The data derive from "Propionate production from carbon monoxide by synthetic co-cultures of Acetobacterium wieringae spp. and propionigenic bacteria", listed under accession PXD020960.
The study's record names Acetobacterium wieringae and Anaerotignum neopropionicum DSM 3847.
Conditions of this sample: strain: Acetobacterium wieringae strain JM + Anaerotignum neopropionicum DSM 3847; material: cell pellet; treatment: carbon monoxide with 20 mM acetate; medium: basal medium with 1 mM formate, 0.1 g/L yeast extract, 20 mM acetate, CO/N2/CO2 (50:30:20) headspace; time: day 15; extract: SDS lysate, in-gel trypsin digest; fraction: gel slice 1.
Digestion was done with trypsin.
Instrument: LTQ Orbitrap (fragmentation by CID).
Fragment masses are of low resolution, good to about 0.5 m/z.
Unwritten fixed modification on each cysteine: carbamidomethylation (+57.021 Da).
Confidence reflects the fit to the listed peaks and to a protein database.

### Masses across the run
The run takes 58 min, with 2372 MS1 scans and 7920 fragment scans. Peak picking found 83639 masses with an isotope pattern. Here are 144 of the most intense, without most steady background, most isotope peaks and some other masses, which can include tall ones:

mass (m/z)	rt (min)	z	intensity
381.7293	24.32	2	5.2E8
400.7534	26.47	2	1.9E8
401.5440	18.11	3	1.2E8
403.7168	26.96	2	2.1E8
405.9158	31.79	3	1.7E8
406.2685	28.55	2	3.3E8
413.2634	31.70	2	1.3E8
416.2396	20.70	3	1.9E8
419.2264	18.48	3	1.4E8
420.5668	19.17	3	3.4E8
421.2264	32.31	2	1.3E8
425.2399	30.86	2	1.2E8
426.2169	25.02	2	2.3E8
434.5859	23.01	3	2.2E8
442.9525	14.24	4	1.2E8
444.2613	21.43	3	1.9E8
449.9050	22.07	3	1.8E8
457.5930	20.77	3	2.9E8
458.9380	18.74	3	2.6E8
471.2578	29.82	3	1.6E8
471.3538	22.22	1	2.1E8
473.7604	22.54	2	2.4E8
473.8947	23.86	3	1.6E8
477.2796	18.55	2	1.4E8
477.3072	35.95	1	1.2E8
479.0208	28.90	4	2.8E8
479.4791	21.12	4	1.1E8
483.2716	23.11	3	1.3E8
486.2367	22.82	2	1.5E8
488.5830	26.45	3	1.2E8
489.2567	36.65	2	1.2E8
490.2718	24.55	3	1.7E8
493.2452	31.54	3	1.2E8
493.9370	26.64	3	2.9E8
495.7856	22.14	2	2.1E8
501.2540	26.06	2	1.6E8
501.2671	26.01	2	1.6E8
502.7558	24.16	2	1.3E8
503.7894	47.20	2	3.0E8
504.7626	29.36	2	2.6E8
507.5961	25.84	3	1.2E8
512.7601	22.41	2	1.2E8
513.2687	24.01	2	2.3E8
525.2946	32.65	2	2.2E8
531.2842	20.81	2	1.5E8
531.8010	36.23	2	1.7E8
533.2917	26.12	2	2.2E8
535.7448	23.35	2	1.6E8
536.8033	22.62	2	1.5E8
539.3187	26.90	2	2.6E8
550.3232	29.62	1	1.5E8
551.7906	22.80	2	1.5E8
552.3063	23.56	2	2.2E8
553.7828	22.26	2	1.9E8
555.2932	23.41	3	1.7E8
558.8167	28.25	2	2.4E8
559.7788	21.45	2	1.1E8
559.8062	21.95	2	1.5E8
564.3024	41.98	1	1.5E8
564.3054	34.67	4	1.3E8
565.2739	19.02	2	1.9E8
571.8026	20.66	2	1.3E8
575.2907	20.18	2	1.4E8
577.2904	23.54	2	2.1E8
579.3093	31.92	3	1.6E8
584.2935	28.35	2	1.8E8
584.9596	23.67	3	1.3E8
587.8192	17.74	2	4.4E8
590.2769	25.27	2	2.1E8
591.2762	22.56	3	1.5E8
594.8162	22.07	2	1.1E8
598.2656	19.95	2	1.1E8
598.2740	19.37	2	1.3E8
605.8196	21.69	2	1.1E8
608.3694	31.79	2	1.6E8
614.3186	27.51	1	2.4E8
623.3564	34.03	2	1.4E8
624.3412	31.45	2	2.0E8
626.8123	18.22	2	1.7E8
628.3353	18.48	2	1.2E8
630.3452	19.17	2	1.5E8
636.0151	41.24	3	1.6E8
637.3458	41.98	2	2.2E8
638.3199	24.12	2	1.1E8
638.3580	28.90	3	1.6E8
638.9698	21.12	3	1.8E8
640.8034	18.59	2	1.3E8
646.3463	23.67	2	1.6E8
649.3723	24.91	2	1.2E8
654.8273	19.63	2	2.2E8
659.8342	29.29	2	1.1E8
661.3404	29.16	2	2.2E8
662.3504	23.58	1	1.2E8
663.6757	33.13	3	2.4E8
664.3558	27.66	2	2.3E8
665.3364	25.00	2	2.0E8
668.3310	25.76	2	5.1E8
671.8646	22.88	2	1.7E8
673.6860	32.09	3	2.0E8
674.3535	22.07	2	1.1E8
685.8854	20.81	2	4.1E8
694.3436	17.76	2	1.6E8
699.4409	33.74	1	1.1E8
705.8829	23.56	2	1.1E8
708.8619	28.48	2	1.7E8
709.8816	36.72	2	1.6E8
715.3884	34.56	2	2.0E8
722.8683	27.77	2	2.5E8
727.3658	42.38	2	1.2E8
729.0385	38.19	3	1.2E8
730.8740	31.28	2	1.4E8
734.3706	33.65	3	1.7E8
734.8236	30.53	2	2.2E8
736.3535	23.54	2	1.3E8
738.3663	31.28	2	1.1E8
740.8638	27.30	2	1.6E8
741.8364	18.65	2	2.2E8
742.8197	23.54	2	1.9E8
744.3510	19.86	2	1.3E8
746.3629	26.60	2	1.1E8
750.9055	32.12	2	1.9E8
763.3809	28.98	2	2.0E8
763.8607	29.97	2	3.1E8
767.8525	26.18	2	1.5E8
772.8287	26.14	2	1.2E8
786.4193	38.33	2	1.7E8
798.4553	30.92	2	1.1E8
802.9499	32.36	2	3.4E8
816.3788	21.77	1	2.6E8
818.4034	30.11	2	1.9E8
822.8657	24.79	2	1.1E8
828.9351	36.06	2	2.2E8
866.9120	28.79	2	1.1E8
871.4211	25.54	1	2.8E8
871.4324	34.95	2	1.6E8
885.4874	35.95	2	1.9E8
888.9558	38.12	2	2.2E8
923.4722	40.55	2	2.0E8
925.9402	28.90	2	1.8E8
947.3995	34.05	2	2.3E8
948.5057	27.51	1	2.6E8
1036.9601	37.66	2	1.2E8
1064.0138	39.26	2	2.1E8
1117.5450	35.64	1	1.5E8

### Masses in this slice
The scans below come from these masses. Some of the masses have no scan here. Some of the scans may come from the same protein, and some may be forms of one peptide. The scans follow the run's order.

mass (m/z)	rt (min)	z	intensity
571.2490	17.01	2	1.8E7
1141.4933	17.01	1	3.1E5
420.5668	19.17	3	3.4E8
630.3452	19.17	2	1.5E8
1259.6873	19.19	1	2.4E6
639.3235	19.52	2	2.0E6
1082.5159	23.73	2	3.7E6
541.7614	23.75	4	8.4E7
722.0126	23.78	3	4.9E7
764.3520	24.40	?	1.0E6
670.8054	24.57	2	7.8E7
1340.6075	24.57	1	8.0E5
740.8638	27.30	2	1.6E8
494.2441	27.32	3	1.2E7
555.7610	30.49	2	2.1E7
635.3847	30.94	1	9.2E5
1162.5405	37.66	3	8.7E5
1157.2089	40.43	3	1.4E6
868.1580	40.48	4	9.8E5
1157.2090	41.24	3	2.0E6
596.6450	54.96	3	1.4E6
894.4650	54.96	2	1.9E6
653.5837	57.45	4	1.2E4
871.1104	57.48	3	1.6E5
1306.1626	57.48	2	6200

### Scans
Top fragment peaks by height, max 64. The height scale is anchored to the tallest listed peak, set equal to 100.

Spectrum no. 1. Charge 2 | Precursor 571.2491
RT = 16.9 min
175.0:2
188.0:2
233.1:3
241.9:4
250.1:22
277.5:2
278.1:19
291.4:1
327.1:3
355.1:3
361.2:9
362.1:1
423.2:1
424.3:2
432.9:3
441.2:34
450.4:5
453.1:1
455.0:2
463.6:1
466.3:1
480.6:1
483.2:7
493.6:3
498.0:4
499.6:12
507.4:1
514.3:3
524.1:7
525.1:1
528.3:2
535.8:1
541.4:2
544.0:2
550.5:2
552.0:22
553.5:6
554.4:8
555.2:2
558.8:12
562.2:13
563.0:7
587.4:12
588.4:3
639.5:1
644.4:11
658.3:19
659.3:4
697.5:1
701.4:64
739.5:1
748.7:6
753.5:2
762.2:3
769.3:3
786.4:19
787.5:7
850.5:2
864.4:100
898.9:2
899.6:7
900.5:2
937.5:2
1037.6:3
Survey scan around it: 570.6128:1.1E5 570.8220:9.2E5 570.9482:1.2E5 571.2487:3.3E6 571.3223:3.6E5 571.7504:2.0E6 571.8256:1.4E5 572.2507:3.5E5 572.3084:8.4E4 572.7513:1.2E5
Putative peptide: NYYGAPDADR [firm]
Fragment assignments:
361.2,y3
644.4,y6
701.4,y7
864.4,y8
432.9,y8++
514.3,y9++
278.1,b2
441.2,b3
424.3,b3-NH3
250.1,a2
541.4,a5
562.2,p-H2O++
362.1,y3 M+1

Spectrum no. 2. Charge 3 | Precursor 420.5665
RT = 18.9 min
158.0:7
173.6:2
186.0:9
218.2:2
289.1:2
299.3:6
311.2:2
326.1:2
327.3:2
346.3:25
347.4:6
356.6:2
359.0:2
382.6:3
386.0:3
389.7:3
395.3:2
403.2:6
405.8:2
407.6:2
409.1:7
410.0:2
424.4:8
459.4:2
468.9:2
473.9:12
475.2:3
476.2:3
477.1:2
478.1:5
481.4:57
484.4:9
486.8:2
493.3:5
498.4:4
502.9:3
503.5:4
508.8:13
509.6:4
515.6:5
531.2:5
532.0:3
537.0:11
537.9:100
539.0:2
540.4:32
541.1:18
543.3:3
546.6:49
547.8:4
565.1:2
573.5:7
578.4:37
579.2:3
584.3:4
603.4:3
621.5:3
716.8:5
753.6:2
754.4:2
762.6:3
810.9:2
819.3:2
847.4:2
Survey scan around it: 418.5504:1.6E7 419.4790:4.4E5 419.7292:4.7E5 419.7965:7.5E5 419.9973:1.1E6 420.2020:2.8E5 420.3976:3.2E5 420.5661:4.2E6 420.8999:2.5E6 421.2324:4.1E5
Putative peptide: NALNPEHPVIR [firm]
Fragment assignments:
484.4,y4
621.5,y5
847.4,y7
424.4,y7++
481.4,y8++
537.9,y9++
573.5,y10++
186.0,b2
299.3,b3
543.3,b10++

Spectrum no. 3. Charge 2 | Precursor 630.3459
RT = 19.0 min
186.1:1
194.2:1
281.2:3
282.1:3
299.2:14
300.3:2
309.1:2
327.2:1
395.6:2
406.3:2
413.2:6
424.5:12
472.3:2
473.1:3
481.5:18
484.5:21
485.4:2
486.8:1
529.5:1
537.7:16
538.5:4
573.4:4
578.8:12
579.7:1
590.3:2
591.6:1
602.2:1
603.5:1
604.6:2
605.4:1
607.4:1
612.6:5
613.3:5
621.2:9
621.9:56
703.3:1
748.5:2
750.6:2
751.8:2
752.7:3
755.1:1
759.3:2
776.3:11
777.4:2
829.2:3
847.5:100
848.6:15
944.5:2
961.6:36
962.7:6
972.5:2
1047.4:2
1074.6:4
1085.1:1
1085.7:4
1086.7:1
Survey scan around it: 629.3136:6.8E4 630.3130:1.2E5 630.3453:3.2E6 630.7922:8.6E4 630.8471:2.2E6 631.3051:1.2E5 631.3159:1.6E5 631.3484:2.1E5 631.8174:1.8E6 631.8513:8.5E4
The same neutral mass as scan 2, in a different charge state and at about the same time. Shared peaks include scan 2's b3, y4, y7, y7++, y8++, y9++ and y10++.
Putative peptide: NALNPEHPVIR [firm]
Fragment assignments:
484.5,y4
750.6,y6
847.5,y7
424.5,y7++
961.6,y8
481.5,y8++
1074.6,y9
537.7,y9++
573.4,y10++
299.2,b3
413.2,b4
776.3,b7
1085.7,b10
281.2,b3-H2O
759.3,b7-NH3
748.5,a7
485.4,y4 M+1
777.4,b7 M+1
848.6,y7 M+1
962.7,y8 M+1
1086.7,b10 M+1

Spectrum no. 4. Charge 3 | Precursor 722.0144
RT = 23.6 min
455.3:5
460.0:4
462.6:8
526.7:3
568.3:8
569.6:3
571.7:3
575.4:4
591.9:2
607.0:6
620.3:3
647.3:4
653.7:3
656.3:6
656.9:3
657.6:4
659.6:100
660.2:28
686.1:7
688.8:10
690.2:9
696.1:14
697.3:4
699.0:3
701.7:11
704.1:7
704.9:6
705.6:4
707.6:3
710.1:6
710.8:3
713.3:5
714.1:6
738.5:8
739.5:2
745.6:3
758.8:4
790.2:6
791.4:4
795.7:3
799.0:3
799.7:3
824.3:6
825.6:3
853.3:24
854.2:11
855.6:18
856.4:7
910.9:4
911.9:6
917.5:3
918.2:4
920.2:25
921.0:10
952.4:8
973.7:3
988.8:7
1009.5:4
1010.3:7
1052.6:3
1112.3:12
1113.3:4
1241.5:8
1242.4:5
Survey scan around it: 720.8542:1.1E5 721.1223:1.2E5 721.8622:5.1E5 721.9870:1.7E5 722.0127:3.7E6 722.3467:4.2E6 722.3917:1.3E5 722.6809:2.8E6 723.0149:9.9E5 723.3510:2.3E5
Putative peptide: TSHEIQKVECVDYDELAK [firm]
Fragment assignments:
575.4,y5
738.5,y6
853.3,y7
952.4,y8
1112.3,y9
1241.5,y10
799.0,y13++
855.6,y14++
920.2,y15++
659.6,y16+++
568.3,b5
696.1,b6
824.3,b7
917.5,b15++
1009.5,b17++
739.5,y6 M+1
854.2,y7 M+1
1113.3,y9 M+1
1242.4,y10 M+1

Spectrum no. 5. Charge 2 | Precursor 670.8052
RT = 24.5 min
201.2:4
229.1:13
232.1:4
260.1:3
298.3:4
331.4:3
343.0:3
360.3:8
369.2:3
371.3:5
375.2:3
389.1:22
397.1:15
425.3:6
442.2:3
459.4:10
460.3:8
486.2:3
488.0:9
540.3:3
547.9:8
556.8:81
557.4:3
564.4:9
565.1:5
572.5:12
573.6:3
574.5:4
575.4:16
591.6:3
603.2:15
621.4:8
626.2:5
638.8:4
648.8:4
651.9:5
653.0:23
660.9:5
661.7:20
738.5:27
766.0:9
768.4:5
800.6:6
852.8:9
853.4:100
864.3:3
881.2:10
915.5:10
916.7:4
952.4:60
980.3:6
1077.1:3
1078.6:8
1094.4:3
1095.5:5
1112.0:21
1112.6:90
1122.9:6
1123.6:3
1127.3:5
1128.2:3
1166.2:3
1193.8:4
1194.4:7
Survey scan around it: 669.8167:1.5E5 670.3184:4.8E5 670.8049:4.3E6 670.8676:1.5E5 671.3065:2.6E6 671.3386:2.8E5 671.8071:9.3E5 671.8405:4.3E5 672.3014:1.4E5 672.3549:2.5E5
Relative to scan 4, the neutral mass is about 823.43 Da lighter. Shared peaks include that scan's y5, y6, y7, y8 and y9.
Putative peptide: VECVDYDELAK [firm]
Fragment assignments:
331.4,y3
575.4,y5
738.5,y6
853.4,y7
952.4,y8
1112.6,y9
556.8,y9++
621.4,y10++
229.1,b2
389.1,b3
488.0,b4
603.2,b5
881.2,b7
1123.6,b9
1194.4,b10
442.2,y4-H2O
1094.4,y9-H2O
547.9,y9-H2O++
371.3,b3-H2O
661.7,p-H2O++

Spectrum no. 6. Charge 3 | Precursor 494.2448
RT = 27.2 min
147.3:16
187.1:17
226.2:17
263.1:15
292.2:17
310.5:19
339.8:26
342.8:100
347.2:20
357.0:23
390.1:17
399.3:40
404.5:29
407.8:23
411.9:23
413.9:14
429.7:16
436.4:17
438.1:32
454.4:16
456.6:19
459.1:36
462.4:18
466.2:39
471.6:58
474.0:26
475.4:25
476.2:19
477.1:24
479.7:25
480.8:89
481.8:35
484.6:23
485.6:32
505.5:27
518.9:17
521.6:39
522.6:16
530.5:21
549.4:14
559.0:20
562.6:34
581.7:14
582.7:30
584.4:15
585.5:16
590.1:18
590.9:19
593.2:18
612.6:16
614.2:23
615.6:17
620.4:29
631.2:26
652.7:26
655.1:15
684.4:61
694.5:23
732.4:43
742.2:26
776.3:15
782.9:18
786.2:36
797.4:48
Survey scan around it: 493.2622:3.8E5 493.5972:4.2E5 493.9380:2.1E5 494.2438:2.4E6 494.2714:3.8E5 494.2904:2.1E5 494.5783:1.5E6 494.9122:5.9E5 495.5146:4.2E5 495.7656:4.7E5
Putative peptide: GTAQNPDIYFQAR [firm]
Fragment assignments:
505.5,y8++
562.6,y9++
342.8,b7++
480.8,b9++
399.3,y6++ or b8++
684.4,y5 or b7
797.4,y6 or b8

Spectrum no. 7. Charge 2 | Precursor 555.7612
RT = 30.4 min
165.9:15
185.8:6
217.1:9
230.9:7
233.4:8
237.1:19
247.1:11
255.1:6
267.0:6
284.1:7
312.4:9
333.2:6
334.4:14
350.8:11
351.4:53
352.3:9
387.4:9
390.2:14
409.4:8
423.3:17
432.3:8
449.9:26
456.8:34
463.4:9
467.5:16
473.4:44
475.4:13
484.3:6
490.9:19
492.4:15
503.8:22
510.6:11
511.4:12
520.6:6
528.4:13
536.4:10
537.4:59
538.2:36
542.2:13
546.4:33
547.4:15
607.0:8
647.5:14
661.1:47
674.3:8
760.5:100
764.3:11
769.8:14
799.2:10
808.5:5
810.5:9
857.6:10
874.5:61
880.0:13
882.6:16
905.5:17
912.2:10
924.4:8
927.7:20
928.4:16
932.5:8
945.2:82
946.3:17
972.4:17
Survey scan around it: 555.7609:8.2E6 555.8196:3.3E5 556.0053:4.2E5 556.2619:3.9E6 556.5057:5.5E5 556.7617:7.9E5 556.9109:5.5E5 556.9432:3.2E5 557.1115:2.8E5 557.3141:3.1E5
Putative peptide: IVDM[Oxidation]DAVNAF [firm]
Fragment assignments:
165.9,y1
237.1,y2
351.4,y3
449.9,y4
661.1,b6
760.5,b7
874.5,b8
945.2,b9
333.2,y3-H2O
432.3,y4-H2O
546.4,p-H2O++
352.3,y3 M+1
946.3,b9 M+1

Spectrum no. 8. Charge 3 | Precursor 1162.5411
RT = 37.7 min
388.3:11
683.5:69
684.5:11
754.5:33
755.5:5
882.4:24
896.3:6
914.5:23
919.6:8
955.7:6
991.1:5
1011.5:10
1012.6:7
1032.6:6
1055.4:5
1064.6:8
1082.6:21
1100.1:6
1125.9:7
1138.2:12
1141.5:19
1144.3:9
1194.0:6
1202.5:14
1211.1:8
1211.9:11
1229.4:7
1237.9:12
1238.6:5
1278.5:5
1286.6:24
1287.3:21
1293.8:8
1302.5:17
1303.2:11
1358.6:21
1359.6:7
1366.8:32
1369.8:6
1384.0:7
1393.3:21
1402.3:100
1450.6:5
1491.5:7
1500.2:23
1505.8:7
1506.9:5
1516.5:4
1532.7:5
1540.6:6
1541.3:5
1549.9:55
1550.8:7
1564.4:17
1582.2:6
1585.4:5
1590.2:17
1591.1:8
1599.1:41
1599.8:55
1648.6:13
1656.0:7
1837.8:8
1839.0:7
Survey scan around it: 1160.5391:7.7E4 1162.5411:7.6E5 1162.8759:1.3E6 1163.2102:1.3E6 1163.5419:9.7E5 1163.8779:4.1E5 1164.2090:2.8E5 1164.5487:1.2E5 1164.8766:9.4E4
Putative peptide: TKEPGSQGEPLYM[Oxidation]DVCTAM[Oxidation]FEAEQAPVVVGGR [firm]
Fragment assignments:
388.3,y4
683.5,y7
754.5,y8
882.4,y9
1082.6,y11
1211.9,y12
1358.6,y13
1505.8,y14
1837.8,y17
919.6,y17++
1100.1,y20++
1286.6,y23++
1564.4,y29++
914.5,b9
1648.6,b15
955.7,b17++
991.1,b18++
1138.2,b20++
1202.5,b21++
1302.5,b23++
1366.8,b24++
1402.3,b25++
1450.6,b26++
1500.2,b27++
1599.1,b29++
1532.7,b14-NH3
1055.4,b19-H2O++
1393.3,b25-H2O++
1540.6,b28-H2O++
1590.2,b29-H2O++
1011.5,y10 or b10
1064.6,b19++ or y11-H2O
1237.9,b22++ or y22++
1549.9,b28++ or b14
684.5,y7 M+1
755.5,y8 M+1
1359.6,y13 M+1
1506.9,y14 M+1
1839.0,y17 M+1

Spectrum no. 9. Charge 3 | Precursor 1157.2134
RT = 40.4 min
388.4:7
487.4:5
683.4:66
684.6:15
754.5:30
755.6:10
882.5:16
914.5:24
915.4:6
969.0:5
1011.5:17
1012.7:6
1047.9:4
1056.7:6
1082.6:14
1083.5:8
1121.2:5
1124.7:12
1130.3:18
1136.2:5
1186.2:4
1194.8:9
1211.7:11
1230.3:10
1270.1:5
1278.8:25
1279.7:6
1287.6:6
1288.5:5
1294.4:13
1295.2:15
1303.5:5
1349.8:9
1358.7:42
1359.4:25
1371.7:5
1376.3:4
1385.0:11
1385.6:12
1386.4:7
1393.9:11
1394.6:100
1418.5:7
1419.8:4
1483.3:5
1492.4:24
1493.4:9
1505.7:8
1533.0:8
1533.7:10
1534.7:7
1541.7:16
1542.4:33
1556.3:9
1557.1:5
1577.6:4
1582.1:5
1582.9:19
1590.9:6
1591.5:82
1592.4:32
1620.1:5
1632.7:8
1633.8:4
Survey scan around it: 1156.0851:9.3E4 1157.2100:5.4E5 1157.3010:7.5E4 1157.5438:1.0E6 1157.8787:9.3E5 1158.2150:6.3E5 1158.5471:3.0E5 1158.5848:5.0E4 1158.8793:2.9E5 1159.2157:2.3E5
Compared with scan 8, this peptide measures about 15.98 Da lighter. Recurring here: that scan's y4, y7, y8, y9, y11, y12, y13 and y14. Moved by the same mass, divided by the ion's charge: scan 8's b15 to 1632.7, b20++ to 1130.3, b21++ to 1194.8, b23++ to 1294.4, b27++ to 1492.4.
Putative peptide: TKEPGSQGEPLYMDVCTAM[Oxidation]FEAEQAPVVVGGR [firm]
Fragment assignments:
388.4,y4
487.4,y5
683.4,y7
754.5,y8
882.5,y9
1082.6,y11
1211.7,y12
1358.7,y13
1505.7,y14
969.0,y18++
1278.8,y23++
1371.7,y25++
1556.3,y29++
914.5,b9
1124.7,b11
1287.6,b12
1533.7,b14
1632.7,b15
1056.7,b19++
1130.3,b20++
1194.8,b21++
1294.4,b23++
1492.4,b27++
1541.7,b28++
1591.5,b29++
1349.8,b24-H2O++
1483.3,b27-H2O++
1533.0,b28-H2O++
1011.5,y10 or b10
1230.3,y22++ or b22++
684.6,y7 M+1
755.6,y8 M+1
915.4,b9 M+1
1083.5,y11 M+1
1288.5,b12 M+1
1534.7,b14 M+1
1633.8,b15 M+1

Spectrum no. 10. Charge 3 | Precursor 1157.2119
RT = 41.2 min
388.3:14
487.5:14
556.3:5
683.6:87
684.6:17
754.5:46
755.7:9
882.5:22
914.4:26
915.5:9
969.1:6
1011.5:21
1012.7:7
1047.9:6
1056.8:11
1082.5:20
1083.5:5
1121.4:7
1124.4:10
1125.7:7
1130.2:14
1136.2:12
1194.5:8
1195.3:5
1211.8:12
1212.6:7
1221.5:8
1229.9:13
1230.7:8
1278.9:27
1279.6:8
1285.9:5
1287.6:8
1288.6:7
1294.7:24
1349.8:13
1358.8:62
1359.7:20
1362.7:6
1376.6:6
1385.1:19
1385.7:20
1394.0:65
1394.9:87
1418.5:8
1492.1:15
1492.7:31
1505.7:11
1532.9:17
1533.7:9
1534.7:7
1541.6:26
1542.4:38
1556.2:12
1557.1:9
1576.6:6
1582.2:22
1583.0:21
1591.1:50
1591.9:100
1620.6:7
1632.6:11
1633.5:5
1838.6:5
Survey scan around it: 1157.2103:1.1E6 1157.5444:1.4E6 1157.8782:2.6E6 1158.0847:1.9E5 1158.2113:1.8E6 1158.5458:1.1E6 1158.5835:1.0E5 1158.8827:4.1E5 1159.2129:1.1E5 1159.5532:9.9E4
The same precursor as scan 9. Shared peaks include scan 9's y8, y9, y11, y12, y13, y18++, y23++ and y29++.
Putative peptide: TKEPGSQGEPLYMDVCTAM[Oxidation]FEAEQAPVVVGGR [firm]
Fragment assignments:
388.3,y4
487.5,y5
683.6,y7
754.5,y8
882.5,y9
1082.5,y11
1211.8,y12
1358.8,y13
969.1,y18++
1278.9,y23++
1556.2,y29++
1620.6,y30++
914.4,b9
1124.4,b11
1287.6,b12
1632.6,b15
1056.8,b19++
1130.2,b20++
1194.5,b21++
1294.7,b23++
1394.0,b25++
1492.1,b27++
1541.6,b28++
1591.1,b29++
1362.7,y25-H2O++
1349.8,b24-H2O++
1385.1,b25-H2O++
1532.9,b28-H2O++
1582.2,b29-H2O++
1011.5,b10 or y10
1229.9,b22++ or y22++
1505.7,y14 or a14
684.6,y7 M+1
915.5,b9 M+1
1083.5,y11 M+1
1288.6,b12 M+1
1359.7,y13 M+1
1633.5,b15 M+1

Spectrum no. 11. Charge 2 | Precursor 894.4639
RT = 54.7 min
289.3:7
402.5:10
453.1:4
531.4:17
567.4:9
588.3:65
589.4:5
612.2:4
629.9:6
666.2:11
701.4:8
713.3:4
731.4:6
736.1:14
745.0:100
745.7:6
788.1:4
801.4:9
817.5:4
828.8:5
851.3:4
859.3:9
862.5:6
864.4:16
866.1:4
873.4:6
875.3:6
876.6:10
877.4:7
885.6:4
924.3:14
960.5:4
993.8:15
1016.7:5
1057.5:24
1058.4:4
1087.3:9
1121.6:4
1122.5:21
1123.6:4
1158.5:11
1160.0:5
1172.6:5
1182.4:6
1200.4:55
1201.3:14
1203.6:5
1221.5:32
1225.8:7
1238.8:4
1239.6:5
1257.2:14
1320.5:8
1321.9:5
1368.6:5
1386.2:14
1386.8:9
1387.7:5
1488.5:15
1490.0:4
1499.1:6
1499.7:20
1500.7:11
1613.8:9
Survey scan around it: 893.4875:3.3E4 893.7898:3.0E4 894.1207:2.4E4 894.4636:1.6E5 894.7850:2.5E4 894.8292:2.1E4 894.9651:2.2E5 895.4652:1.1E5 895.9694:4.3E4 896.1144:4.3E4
Putative peptide: DALPAVVEEYLGEINR [firm]
Fragment assignments:
289.3,y2
402.5,y3
531.4,y4
588.3,y5
701.4,y6
864.4,y7
1122.5,y9
1221.5,y10
1320.5,y11
1488.5,y13
745.0,y13++
801.4,y14++
567.4,b6
666.2,b7
924.3,b9
1087.3,b10
1200.4,b11
1386.8,b13
1499.7,b14
1613.8,b15
1203.6,y10-H2O
1182.4,b11-H2O
1239.6,b12-H2O
1368.6,b13-H2O
1172.6,a11
589.4,y5 M+1
1123.6,y9 M+1
1201.3,b11 M+1
1387.7,b13 M+1
1500.7,b14 M+1

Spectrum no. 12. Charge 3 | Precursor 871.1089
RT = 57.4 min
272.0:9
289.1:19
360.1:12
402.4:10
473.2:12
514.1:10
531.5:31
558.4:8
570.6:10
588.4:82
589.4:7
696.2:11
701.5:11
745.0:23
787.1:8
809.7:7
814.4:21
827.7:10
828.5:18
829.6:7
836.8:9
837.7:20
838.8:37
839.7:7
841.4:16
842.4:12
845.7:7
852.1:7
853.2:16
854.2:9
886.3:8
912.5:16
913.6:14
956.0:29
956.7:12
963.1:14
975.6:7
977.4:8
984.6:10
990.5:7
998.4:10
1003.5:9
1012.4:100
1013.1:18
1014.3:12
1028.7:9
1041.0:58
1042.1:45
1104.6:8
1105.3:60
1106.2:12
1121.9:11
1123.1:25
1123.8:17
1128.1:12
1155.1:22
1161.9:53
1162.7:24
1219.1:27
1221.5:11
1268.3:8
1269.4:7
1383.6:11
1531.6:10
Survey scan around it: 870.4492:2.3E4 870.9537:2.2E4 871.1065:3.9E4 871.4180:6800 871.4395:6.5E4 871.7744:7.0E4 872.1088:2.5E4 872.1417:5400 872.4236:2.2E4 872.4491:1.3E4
Compared with scan 11, the neutral mass is about 823.39 Da heavier. Recurring here: scan 11's y2, y3, y4, y5, y6, y10 and y13++.
Putative peptide: EAANKFYDALPAVVEEYLGEINR [firm]
Fragment assignments:
289.1,y2
402.4,y3
531.5,y4
588.4,y5
701.5,y6
1221.5,y10
745.0,y13++
836.8,y15++
1123.8,b10
696.2,b13++
956.0,b17++
1012.4,b18++
1041.0,b19++
1219.1,b22++
975.6,y8-H2O
1161.9,b21++ or y20-H2O++
589.4,y5 M+1

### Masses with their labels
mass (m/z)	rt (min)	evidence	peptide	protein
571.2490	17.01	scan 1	NYYGAPDADR	Pyruvate:ferredoxin oxidoreductase (A0A136WEC6)
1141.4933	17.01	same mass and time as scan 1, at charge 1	NYYGAPDADR	Pyruvate:ferredoxin oxidoreductase (A0A136WEC6)
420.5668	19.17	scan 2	NALNPEHPVIR	Pyruvate:ferredoxin oxidoreductase (A0A136WEC6)
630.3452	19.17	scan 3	NALNPEHPVIR	Pyruvate:ferredoxin oxidoreductase (A0A136WEC6)
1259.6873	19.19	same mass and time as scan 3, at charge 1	NALNPEHPVIR	Pyruvate:ferredoxin oxidoreductase (A0A136WEC6)
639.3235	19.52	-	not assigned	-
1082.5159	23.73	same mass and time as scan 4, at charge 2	TSHEIQKVECVDYDELAK	Pyruvate:ferredoxin oxidoreductase (A0A136WEC6)
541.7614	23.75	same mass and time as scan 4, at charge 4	TSHEIQKVECVDYDELAK	Pyruvate:ferredoxin oxidoreductase (A0A136WEC6)
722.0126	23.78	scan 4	TSHEIQKVECVDYDELAK	Pyruvate:ferredoxin oxidoreductase (A0A136WEC6)
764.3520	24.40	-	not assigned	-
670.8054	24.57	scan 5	VECVDYDELAK	Pyruvate:ferredoxin oxidoreductase (A0A136WEC6)
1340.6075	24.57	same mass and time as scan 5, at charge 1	VECVDYDELAK	Pyruvate:ferredoxin oxidoreductase (A0A136WEC6)
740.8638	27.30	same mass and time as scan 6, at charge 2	GTAQNPDIYFQAR	Pyruvate:ferredoxin oxidoreductase (A0A136WEC6)
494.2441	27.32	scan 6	GTAQNPDIYFQAR	Pyruvate:ferredoxin oxidoreductase (A0A136WEC6)
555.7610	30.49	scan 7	IVDM[Oxidation]DAVNAF	Pyruvate:ferredoxin oxidoreductase (A0A136WEC6)
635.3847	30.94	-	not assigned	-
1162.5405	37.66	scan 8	TKEPGSQGEPLYM[Oxidation]DVCTAM[Oxidation]FEAEQAPVVVGGR	Pyruvate:ferredoxin oxidoreductase (A0A136WEC6)
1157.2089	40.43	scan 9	TKEPGSQGEPLYMDVCTAM[Oxidation]FEAEQAPVVVGGR	Pyruvate:ferredoxin oxidoreductase (A0A136WEC6)
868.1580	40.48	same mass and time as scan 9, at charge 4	TKEPGSQGEPLYMDVCTAM[Oxidation]FEAEQAPVVVGGR	Pyruvate:ferredoxin oxidoreductase (A0A136WEC6)
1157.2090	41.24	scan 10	TKEPGSQGEPLYMDVCTAM[Oxidation]FEAEQAPVVVGGR	Pyruvate:ferredoxin oxidoreductase (A0A136WEC6)
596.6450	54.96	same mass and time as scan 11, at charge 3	DALPAVVEEYLGEINR	Pyruvate:ferredoxin oxidoreductase (A0A136WEC6)
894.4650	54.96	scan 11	DALPAVVEEYLGEINR	Pyruvate:ferredoxin oxidoreductase (A0A136WEC6)
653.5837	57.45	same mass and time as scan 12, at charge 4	EAANKFYDALPAVVEEYLGEINR	Pyruvate:ferredoxin oxidoreductase (A0A136WEC6)
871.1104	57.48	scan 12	EAANKFYDALPAVVEEYLGEINR	Pyruvate:ferredoxin oxidoreductase (A0A136WEC6)
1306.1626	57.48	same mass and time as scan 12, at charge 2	EAANKFYDALPAVVEEYLGEINR	Pyruvate:ferredoxin oxidoreductase (A0A136WEC6)

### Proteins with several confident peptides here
- Scans 1, 2, 3, 4, 5, 6, 7, 8, 9, 10, 11 and 12: 9 peptides of Pyruvate:ferredoxin oxidoreductase (nifJ_3, A0A136WEC6, Anaerotignum neopropionicum). These scans cover residues 176-203, 206-252, 262-271 and 330-361 of its 1175 residues.